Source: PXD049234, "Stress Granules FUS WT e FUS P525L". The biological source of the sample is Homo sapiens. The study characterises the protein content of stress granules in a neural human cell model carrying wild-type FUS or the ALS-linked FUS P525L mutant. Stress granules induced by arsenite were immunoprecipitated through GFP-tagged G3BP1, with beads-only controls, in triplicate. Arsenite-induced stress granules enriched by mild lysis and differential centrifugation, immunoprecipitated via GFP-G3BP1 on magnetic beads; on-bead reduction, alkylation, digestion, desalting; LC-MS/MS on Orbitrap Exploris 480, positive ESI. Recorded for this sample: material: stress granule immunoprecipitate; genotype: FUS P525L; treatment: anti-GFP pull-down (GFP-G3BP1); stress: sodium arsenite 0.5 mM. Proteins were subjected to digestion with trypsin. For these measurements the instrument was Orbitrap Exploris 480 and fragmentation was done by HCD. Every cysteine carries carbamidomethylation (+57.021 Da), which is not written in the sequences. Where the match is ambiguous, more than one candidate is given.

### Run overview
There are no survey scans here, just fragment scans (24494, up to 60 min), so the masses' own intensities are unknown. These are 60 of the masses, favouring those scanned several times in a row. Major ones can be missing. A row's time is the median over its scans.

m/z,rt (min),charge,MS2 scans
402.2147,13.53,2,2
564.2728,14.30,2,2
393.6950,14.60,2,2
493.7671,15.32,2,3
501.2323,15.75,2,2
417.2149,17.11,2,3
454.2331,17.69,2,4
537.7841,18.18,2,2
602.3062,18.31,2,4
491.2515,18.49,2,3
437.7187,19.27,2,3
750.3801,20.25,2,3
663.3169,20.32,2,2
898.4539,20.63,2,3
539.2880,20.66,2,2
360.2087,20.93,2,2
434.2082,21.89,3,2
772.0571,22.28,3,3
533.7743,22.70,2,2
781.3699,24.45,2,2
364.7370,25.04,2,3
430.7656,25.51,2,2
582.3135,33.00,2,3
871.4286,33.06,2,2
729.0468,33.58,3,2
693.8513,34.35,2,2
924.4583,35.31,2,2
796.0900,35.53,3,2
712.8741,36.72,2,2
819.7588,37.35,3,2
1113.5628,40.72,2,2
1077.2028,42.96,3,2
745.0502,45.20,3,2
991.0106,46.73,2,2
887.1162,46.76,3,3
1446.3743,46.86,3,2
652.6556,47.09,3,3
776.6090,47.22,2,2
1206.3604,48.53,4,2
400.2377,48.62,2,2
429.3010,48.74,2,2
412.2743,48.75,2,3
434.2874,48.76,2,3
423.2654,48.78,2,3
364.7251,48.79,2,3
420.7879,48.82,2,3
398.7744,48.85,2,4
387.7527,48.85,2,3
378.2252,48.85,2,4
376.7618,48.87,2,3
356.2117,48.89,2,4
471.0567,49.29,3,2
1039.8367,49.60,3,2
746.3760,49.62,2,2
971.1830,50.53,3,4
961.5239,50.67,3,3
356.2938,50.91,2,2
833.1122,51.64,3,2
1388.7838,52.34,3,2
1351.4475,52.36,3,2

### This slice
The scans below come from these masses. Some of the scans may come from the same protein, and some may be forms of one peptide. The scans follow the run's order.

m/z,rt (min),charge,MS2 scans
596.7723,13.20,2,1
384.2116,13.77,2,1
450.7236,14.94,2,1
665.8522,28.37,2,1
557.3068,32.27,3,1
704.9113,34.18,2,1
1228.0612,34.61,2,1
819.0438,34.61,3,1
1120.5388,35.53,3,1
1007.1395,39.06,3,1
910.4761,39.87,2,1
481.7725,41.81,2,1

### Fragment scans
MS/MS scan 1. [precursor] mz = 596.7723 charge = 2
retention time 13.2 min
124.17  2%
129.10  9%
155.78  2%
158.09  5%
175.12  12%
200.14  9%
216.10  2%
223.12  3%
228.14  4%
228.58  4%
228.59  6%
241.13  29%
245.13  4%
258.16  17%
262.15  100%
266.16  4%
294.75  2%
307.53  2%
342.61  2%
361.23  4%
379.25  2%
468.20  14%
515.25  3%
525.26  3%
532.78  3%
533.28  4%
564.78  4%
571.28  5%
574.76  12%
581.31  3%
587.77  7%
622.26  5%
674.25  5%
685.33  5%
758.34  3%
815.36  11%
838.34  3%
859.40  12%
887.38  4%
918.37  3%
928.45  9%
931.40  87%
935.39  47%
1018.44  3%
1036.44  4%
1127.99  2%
Peak annotations: 175.12 is y1 +R, 262.15 is y2 +S, 622.26 is y5 +NMD, 838.34 is y7 +SE, 935.39 is y8 +P, 468.20 is y8²⁺, 258.16 is b2 +TR, 571.28 is b5 +PSE, 685.33 is b6 +N, 931.40 is b8 +MD, 1018.44 is b9 +S, 158.09 is y1-NH3, 245.13 is y2-NH3, 918.37 is y8-NH3, 241.13 is b2-NH3, 587.77 is p-H2O²⁺, 674.25 is PSENMD internal
Assignment: TRPSENMDSR
Estimated confidence: 99%
Other possibilities: n/a
Protein: Signal-induced proliferation-associated 1-like protein 1 (SIPA1L1, O43166)

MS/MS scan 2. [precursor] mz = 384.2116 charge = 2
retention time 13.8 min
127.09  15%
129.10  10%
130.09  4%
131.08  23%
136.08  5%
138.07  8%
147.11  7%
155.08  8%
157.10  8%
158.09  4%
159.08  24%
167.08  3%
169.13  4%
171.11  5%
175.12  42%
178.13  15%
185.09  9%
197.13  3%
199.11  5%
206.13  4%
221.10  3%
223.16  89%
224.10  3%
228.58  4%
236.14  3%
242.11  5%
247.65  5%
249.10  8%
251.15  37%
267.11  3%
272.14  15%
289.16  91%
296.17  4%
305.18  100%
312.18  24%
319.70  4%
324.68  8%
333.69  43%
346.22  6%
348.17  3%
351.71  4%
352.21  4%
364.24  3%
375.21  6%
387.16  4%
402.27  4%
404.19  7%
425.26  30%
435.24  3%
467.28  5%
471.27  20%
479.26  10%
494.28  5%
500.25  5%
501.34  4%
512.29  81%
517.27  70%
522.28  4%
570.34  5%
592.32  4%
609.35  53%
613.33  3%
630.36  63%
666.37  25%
Peak annotations: 175.12 is y1 +R, 312.18 is y2 +H, 425.26 is y3 +L, 512.29 is y4 +S, 609.35 is y5 +P, 305.18 is y5²⁺, 666.37 is y6 +G, 333.69 is y6²⁺, 159.08 is b2 +TG, 158.09 is y1-NH3, 494.28 is y4-H2O, 247.65 is y4-H2O²⁺, 592.32 is y5-NH3, 296.17 is y5-H2O²⁺, 324.68 is y6-H2O²⁺, 131.08 is a2, 375.21 is p-H2O²⁺, 127.09 is GP-CO internal, 155.08 is GP internal, 157.10 is PS-CO internal, 167.08 is PS-H2O internal, 185.09 is PS internal, 223.16 is LH-CO internal, 224.10 is GPS-H2O internal, 242.11 is GPS internal, 251.15 is LH internal, 435.24 is PSLH internal
Assignment: TGPSLHR
Estimated confidence: 99%
Other possibilities: n/a
Protein: Signal-induced proliferation-associated 1-like protein 1 (SIPA1L1, O43166)

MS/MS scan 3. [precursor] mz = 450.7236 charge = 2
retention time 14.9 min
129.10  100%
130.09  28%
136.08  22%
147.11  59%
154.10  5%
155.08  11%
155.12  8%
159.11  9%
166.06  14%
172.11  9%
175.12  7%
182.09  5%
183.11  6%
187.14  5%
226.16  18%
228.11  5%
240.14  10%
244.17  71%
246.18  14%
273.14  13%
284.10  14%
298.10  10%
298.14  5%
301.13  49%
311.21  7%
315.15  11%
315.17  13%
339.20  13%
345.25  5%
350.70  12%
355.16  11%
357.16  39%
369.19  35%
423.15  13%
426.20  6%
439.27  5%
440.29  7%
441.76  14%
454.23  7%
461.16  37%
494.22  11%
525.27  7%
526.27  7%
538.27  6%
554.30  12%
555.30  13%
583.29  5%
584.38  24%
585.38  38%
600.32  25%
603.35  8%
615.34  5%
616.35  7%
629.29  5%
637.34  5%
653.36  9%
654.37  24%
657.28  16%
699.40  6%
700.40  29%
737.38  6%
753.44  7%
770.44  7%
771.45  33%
Peak annotations: 147.11 is y1 +K, 244.17 is y2 +P, 440.29 is y4 +PV, 600.32 is y5 +C, 737.38 is y6 +H, 369.19 is y6²⁺, 301.13 is b2 +YH, 461.16 is b3 +C, 657.28 is b5 +PV, 129.10 is y1-H2O, 130.09 is y1-NH3, 226.16 is y2-H2O, 583.29 is y5-NH3, 273.14 is a2, 629.29 is a5, 357.16 is CPV internal, 494.22 is HCPV internal, 136.08 is immonium Y
Assignment: YHCPVPK
Estimated confidence: 99%
Other possibilities: n/a
Protein: Double-stranded RNA-binding protein Staufen homolog 2 (STAU2, Q9NUL3)
Apparently also in the isolation window: KADPAAVVK, 2+, precursor 449.77. Ions: 246.18 is y2, 315.17 is b3, 345.25 is y3, 554.30 is b6, 584.38 is y6, 653.36 is b7, 699.40 is y7, 770.44 is y8

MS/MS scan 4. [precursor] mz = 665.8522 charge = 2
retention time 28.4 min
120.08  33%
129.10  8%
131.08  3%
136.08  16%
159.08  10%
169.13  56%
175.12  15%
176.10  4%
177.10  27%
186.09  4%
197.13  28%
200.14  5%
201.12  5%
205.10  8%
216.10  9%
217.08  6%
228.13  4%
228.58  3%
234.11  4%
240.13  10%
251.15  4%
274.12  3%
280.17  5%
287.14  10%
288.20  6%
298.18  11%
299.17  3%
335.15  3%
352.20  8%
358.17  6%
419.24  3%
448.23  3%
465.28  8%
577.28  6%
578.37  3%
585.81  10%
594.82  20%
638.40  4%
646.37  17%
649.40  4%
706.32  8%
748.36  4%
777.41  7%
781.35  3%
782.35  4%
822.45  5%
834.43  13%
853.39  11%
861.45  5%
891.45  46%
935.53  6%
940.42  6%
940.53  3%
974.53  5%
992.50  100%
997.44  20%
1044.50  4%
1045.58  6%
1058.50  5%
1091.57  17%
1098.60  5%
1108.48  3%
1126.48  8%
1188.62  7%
Peak annotations: 175.12 is y1 +R, 419.24 is y3 +LM, 646.37 is y6 +GAV, 777.41 is y7 +M, 834.43 is y8 +G, 891.45 is y9 +G, 992.50 is y10 +T, 1091.57 is y11 +V, 1188.62 is y12 +P, 594.82 is y12²⁺, 240.13 is b3 +AAP, 585.81 is y12-H2O²⁺, 216.10 is TGG internal, 228.13 is GAV internal, 280.17 is PVT-H2O internal, 298.18 is PVT internal
Assignment: AAPVTGGMGAVLMR
Estimated confidence: 99%
Other possibilities: n/a
Protein: Protein SON (SON, P18583)

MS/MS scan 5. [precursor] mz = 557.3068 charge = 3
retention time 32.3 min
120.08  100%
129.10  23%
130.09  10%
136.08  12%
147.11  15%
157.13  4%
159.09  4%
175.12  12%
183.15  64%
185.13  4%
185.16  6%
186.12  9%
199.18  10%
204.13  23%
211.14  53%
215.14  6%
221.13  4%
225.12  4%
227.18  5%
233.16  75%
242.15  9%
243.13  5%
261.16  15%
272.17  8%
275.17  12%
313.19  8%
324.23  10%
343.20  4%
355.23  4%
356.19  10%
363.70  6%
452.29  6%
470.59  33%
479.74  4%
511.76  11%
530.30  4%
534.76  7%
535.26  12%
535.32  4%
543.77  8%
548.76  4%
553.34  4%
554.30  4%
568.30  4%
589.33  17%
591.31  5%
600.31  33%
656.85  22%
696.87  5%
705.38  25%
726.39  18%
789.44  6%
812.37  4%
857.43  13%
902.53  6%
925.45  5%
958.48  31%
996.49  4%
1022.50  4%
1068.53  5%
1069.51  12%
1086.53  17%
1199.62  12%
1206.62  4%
Peak annotations: 147.11 is y1 +K, 204.13 is y2 +G, 275.17 is y3 +A, 589.33 is y6 +SNL, 726.39 is y7 +H, 363.70 is y7²⁺, 857.43 is y8 +M, 958.48 is y9 +T, 479.74 is y9²⁺, 1086.53 is y10 +Q, 543.77 is y10²⁺, 1199.62 is y11 +I, 600.31 is y11²⁺, 656.85 is y12²⁺ +L, 705.38 is y13²⁺ +P, 470.59 is y13³⁺, 261.16 is b2 +LF, 129.10 is y1-H2O, 130.09 is y1-NH3, 186.12 is y2-H2O, 1068.53 is y10-H2O, 1069.51 is y10-NH3, 534.76 is y10-H2O²⁺, 535.26 is y10-NH3²⁺, 591.31 is y11-H2O²⁺, 696.87 is y13-NH3²⁺, 233.16 is a2, 157.13 is LA-CO internal, 183.15 is PL-CO internal, 185.13 is LA internal, 199.18 is LI-CO internal, 211.14 is PL internal, 227.18 is LI internal, 242.15 is IQ internal, 324.23 is PLI internal, 343.20 is IQT internal, 355.23 is LIQ internal, 356.19 is NLAG internal, 452.29 is PLIQ internal, 553.34 is PLIQT internal, 120.08 is immonium F
Assignment: LFPLIQTMHSNLAGK
Estimated confidence: 99%
Other possibilities: n/a
Protein: Polyadenylate-binding protein 4 (PABPC4, Q13310)

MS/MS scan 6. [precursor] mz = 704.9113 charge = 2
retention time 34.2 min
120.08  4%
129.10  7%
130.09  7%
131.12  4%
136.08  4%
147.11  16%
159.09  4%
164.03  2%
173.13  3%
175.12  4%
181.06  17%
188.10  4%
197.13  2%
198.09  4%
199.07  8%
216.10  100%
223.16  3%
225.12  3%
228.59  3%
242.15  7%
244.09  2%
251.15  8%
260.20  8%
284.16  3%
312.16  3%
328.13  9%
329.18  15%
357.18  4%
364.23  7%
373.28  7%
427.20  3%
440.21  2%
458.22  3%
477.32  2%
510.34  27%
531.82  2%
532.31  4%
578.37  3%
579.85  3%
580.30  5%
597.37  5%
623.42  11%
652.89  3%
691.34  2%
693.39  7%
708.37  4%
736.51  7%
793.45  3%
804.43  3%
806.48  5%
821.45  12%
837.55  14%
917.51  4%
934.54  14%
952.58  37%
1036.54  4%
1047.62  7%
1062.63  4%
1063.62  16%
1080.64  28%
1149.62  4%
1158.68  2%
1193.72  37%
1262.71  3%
Peak annotations: 147.11 is y1 +K, 260.20 is y2 +I, 373.28 is y3 +L, 510.34 is y4 +H, 623.42 is y5 +I, 736.51 is y6 +L, 837.55 is y7 +T, 952.58 is y8 +D, 1080.64 is y9 +Q, 1193.72 is y10 +L, 597.37 is y10²⁺, 216.10 is b2 +SQ, 329.18 is b3 +L, 1036.54 is b9, 1149.62 is b10 +L, 1262.71 is b11 +I, 129.10 is y1-H2O, 130.09 is y1-NH3, 1062.63 is y9-H2O, 1063.62 is y9-NH3, 531.82 is y9-H2O²⁺, 532.31 is y9-NH3²⁺, 652.89 is y11-NH3²⁺, 198.09 is b2-H2O, 199.07 is b2-NH3, 312.16 is b3-NH3, 440.21 is b4-NH3, 188.10 is a2, 223.16 is IH-CO internal, 242.15 is QL internal, 244.09 is QD internal, 251.15 is IH internal, 357.18 is LQD internal, 364.23 is LIH internal, 458.22 is LQDT internal, 477.32 is LIHL internal
Assignment: SQLQDTLIHLIK
Estimated confidence: 99%
Other possibilities: n/a
Protein: mRNA-decapping enzyme 1A (DCP1A, Q9NPI6)

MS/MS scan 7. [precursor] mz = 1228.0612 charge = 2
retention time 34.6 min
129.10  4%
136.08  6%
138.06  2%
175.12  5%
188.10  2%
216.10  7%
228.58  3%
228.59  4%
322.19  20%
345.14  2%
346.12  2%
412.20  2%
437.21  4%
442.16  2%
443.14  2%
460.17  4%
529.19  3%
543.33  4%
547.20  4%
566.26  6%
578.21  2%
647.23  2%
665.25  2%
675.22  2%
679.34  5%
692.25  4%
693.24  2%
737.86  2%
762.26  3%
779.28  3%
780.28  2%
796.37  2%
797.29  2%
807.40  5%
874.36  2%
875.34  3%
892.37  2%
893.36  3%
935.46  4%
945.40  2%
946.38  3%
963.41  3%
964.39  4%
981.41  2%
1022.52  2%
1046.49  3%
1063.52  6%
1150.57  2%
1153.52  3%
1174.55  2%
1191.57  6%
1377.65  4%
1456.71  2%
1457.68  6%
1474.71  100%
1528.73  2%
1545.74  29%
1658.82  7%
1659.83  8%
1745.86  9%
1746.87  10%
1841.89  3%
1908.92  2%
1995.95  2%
Peak annotations: 175.12 is y1 +R, 322.19 is y2 +F, 437.21 is y3 +D, 566.26 is y4 +E, 679.34 is y5 +I, 807.40 is y6 +Q, 935.46 is y7 +Q, 1063.52 is y8 +Q, 1191.57 is y9 +Q, 1377.65 is y10 +W, 1474.71 is y11 +P, 737.86 is y11²⁺, 1545.74 is y12 +A, 1658.82 is y13 +L, 1745.86 is y14 +S, 1908.92 is y15 +Y, 1995.95 is y16 +S, 216.10 is b2 +NT, 345.14 is b3 +E, 460.17 is b4 +D, 547.20 is b5 +S, 797.29 is b7 +YS, 981.41 is b9 +LA, 1046.49 is y8-NH3, 1174.55 is y9-NH3, 1456.71 is y11-H2O, 1457.68 is y11-NH3, 1528.73 is y12-NH3, 442.16 is b4-H2O, 443.14 is b4-NH3, 529.19 is b5-H2O, 692.25 is b6-H2O, 693.24 is b6-NH3, 779.28 is b7-H2O, 780.28 is b7-NH3, 892.37 is b8-H2O, 893.36 is b8-NH3, 963.41 is b9-H2O, 964.39 is b9-NH3, 188.10 is a2, 346.12 is TED internal, 412.20 is PWQ internal, 796.37 is PWQQQQ internal, 136.08 is immonium Y, 1659.83 is y13 13C, 1746.87 is y14 13C
Assignment: NTEDSYSLAPWQQQQIEDFR
Estimated confidence: 99%
Other possibilities: n/a
Protein: Centrosomal protein of 85 kDa-like (CEP85L, Q5SZL2)

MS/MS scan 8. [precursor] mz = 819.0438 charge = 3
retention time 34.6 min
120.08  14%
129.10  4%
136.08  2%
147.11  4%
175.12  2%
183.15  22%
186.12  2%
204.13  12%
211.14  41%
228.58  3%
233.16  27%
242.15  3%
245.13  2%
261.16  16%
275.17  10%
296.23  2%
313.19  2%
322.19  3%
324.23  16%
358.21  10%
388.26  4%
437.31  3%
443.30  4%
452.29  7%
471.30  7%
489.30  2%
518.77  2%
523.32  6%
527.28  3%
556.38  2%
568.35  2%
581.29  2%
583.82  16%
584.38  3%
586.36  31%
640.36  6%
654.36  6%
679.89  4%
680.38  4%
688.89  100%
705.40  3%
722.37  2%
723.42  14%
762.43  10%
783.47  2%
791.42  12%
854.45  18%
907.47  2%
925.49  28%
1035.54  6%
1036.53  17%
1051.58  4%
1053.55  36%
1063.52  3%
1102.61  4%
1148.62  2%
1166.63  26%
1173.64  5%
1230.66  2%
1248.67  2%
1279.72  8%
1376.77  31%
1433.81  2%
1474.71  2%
Same neutral mass as scan 7, at another charge and at about the same time. Recurring here: scan 7's y1, y2, y8 and y11.
Peak annotations: 175.12 is y1 +R, 322.19 is y2 +F, 1063.52 is y8, 1474.71 is y11 +PWQ, 120.08 is immonium F, 136.08 is immonium Y
Assignment: NTEDSYSLAPWQQQQIEDFR
Estimated confidence: 60%
Other possibilities: n/a
Protein: Centrosomal protein of 85 kDa-like (CEP85L, Q5SZL2), if the peptide is right
Apparently also in the isolation window: LFPLIQAMHPTLAGK, 2+, precursor 818.97. Ions: 147.11 is y1, 204.13 is y2, 261.16 is b2, 275.17 is y3, 358.21 is b3, 388.26 is y4, 471.30 is b4, 489.30 is y5, 584.38 is b5, 586.36 is y6, 723.42 is y7, 783.47 is b7, 854.45 is y8, 925.49 is y9, 1051.58 is b9, 1053.55 is y10, 1148.62 is b10, 1166.63 is y11, 1279.72 is y12, 1376.77 is y13

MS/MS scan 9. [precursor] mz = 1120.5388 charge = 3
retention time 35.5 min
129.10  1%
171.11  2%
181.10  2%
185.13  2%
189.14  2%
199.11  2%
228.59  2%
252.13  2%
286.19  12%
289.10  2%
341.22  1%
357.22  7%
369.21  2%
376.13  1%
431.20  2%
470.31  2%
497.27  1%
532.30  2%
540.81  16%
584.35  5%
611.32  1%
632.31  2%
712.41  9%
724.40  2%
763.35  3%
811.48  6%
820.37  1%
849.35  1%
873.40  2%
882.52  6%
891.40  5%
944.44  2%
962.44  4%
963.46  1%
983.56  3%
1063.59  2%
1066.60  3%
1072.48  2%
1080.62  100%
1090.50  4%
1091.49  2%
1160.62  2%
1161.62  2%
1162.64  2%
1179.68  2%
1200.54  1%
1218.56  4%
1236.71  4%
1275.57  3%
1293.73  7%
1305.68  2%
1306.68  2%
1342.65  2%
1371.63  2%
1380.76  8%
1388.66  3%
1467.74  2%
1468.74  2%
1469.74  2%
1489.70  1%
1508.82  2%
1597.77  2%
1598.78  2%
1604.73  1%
Peak annotations: 189.14 is y1 +R(+14.02), 286.19 is y2 +P, 357.22 is y3 +A, 470.31 is y4 +L, 584.35 is y5 +N, 712.41 is y6 +Q, 811.48 is y7 +V, 882.52 is y8 +A, 983.56 is y9 +T, 1080.62 is y10 +P, 540.81 is y10²⁺, 1179.68 is y11 +V, 1236.71 is y12 +G, 1293.73 is y13 +G, 1380.76 is y14 +S, 1508.82 is y15 +Q, 185.13 is b2 +LA, 431.20 is b4 +MD, 763.35 is b8, 820.37 is b9 +G, 891.40 is b10 +A, 962.44 is b11 +A, 1090.50 is b12 +Q, 1218.56 is b13 +Q, 1275.57 is b14 +G, 1388.66 is b15 +L, 1489.70 is b16 +T, 1604.73 is b17 +D, 1063.59 is y10-NH3, 532.30 is y10-NH3²⁺, 873.40 is b10-H2O, 944.44 is b11-H2O, 1072.48 is b12-H2O, 1200.54 is b13-H2O, 1371.63 is b15-NH3, 171.11 is GL internal, 181.10 is PT-H2O internal, 199.11 is PT internal, 289.10 is CQ internal, 369.21 is VPTA internal, 376.13 is SCQ internal, 497.27 is PTAVQ internal, 611.32 is PTAVQN internal
Assignment: LAMDFGGAGAAQQGLTDSCQSGGVPTAVQNLAPR(+14.02)
Estimated confidence: 90%
Other possibilities: n/a
Protein: Polyadenylate-binding protein 4 (PABPC4, Q13310)

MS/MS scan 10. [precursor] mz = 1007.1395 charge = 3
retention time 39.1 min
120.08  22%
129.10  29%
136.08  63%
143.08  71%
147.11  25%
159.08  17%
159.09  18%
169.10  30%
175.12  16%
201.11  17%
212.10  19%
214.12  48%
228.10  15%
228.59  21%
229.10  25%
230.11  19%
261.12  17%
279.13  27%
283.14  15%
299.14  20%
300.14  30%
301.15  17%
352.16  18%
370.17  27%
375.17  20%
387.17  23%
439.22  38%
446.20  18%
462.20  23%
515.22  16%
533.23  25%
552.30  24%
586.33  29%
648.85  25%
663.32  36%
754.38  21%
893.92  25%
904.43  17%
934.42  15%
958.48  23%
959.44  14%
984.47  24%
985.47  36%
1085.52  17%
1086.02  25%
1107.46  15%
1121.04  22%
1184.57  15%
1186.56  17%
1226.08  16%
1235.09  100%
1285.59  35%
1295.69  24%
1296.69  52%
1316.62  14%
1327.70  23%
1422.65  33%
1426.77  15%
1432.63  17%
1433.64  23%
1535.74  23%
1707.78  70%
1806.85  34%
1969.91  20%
Peak annotations: 147.11 is y1 +K, 439.22 is y3 +YE, 552.30 is y4 +L, 754.38 is y6 +AM, 984.47 is y8 +TE, 1285.59 is y11 +SDV, 1422.65 is y12 +H, 1535.74 is y13 +L, 1707.78 is y15 +GD, 1806.85 is y16 +V, 1969.91 is y17 +Y, 985.47 is y17²⁺, 1085.52 is y19²⁺ +SL, 1121.04 is y20²⁺ +A, 1186.56 is y21²⁺ +M, 1235.09 is y22²⁺ +P, 1316.62 is y23²⁺ +Y, 143.08 is b2 +AA, 214.12 is b3 +A, 301.15 is b4 +S, 129.10 is y1-H2O, 1226.08 is y22-H2O²⁺, 283.14 is b4-H2O, 370.17 is b5-H2O, 533.23 is b6-H2O, 159.08 is AS internal, 201.11 is PM-CO internal, 212.10 is AAS-H2O internal, 229.10 is PM internal, 230.11 is AAS internal, 261.12 is YP internal, 300.14 is PMA internal, 387.17 is PMAS internal, 663.32 is PMASLY internal, 136.08 is immonium Y, 1086.02 is y19²⁺ 13C
Assignment: AAASSYPMASLYVGDLHSDVTEAMLYEK
Estimated confidence: 99%
Other possibilities: n/a
Protein: Polyadenylate-binding protein 4 (PABPC4, Q13310)

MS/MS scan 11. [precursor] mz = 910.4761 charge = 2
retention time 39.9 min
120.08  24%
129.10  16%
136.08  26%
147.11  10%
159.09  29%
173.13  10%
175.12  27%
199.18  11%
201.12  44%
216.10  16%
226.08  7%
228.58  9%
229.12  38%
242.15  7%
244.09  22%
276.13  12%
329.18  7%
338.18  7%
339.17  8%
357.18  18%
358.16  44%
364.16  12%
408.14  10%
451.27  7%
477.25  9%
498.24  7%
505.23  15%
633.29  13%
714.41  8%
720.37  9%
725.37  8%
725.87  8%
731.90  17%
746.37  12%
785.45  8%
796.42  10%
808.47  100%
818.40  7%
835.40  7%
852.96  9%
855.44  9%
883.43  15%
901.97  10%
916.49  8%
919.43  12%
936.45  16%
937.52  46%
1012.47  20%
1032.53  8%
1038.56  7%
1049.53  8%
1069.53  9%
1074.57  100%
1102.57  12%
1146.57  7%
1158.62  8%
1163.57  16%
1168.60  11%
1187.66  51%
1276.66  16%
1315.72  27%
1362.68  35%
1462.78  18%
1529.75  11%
Peak annotations: 175.12 is y1 +R, 338.18 is y2 +Y, 451.27 is y3 +L, 808.47 is y6 +PFL, 937.52 is y7 +E, 1074.57 is y8 +H, 1187.66 is y9 +L, 1315.72 is y10 +Q, 1462.78 is y11 +F, 731.90 is y11²⁺, 796.42 is y12²⁺ +E, 852.96 is y13²⁺ +L, 229.12 is b2 +DL, 358.16 is b3 +E, 505.23 is b4 +F, 633.29 is b5 +Q, 746.37 is b6 +L, 883.43 is b7 +H, 1012.47 is b8 +E, 201.12 is a2, 855.44 is a7, 242.15 is QL internal, 276.13 is FQ internal, 477.25 is LHEP internal, 120.08 is immonium F, 136.08 is immonium Y
Assignment: DLEFQLHEPFLLYR
Estimated confidence: 99%
Other possibilities: n/a
Protein: mRNA-decapping enzyme 1A (DCP1A, Q9NPI6)

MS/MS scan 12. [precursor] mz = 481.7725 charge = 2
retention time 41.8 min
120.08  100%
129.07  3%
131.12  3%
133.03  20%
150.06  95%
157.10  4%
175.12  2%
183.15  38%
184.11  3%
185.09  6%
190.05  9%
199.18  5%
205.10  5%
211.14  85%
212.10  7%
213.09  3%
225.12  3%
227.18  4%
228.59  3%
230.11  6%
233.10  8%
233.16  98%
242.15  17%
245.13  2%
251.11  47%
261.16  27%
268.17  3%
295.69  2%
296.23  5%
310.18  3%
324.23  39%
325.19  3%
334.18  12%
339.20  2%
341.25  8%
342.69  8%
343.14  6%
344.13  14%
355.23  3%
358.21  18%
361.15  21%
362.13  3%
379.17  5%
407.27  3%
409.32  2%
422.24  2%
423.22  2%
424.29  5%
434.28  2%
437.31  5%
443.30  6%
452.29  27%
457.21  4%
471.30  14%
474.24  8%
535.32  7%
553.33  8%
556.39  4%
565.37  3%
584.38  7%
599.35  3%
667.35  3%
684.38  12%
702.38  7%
Against scan 5, this peptide measures about 707.37 Da lighter. The peaks in common include that scan's b2. Moved by the same mass: scan 5's y8 to 150.06 (y1 here), y9 to 251.11 (y2 here), y10 to 379.17 (y3 here).
Peak annotations: 150.06 is y1 +M, 251.11 is y2 +T, 379.17 is y3 +Q, 702.38 is y6 +PLI, 261.16 is b2 +LF, 358.21 is b3 +P, 471.30 is b4 +L, 584.38 is b5 +I, 233.10 is y2-H2O, 361.15 is y3-H2O, 474.24 is y4-H2O, 684.38 is y6-H2O, 233.16 is a2, 443.30 is a4, 556.39 is a5, 183.15 is PL-CO internal, 199.18 is LI-CO internal, 211.14 is PL internal, 212.10 is QT-H2O internal, 227.18 is LI internal, 230.11 is QT internal, 242.15 is IQ internal, 245.13 is FP internal, 324.23 is PLI internal, 355.23 is LIQ internal, 452.29 is PLIQ internal, 553.33 is PLIQT internal, 120.08 is immonium F
Assignment: LFPLIQTM
Estimated confidence: 99%
Other possibilities: n/a
Protein: Polyadenylate-binding protein 4 (PABPC4, Q13310)

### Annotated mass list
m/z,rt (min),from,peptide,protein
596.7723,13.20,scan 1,TRPSENMDSR,SIPA1L1
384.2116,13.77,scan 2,TGPSLHR,SIPA1L1
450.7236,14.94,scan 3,YHCPVPK,STAU2
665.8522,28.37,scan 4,AAPVTGGMGAVLMR,SON
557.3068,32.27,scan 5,LFPLIQTMHSNLAGK,PABPC4
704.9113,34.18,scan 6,SQLQDTLIHLIK,DCP1A
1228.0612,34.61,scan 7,NTEDSYSLAPWQQQQIEDFR,CEP85L
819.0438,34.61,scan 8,NTEDSYSLAPWQQQQIEDFR (uncertain),"CEP85L, if the peptide is right"
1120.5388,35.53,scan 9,LAMDFGGAGAAQQGLTDSCQSGGVPTAVQNLAPR(+14.02),PABPC4
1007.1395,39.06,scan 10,AAASSYPMASLYVGDLHSDVTEAMLYEK,PABPC4
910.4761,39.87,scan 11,DLEFQLHEPFLLYR,DCP1A
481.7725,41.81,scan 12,LFPLIQTM,PABPC4

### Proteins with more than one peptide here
- Scans 1 and 2: 2 peptides of Signal-induced proliferation-associated 1-like protein 1 (SIPA1L1, O43166). These scans cover residues 143-152 and 198-204 of its 1804 residues.
- Scans 5, 9, 10 and 12: 4 peptides of Polyadenylate-binding protein 4 (PABPC4, Q13310). These scans cover residues 3-30, 476-509 and 575-589 of its 644 residues.
- Scans 6 and 11: 2 peptides of mRNA-decapping enzyme 1A (DCP1A, Q9NPI6). These scans cover residues 85-98 and 545-556 of its 582 residues.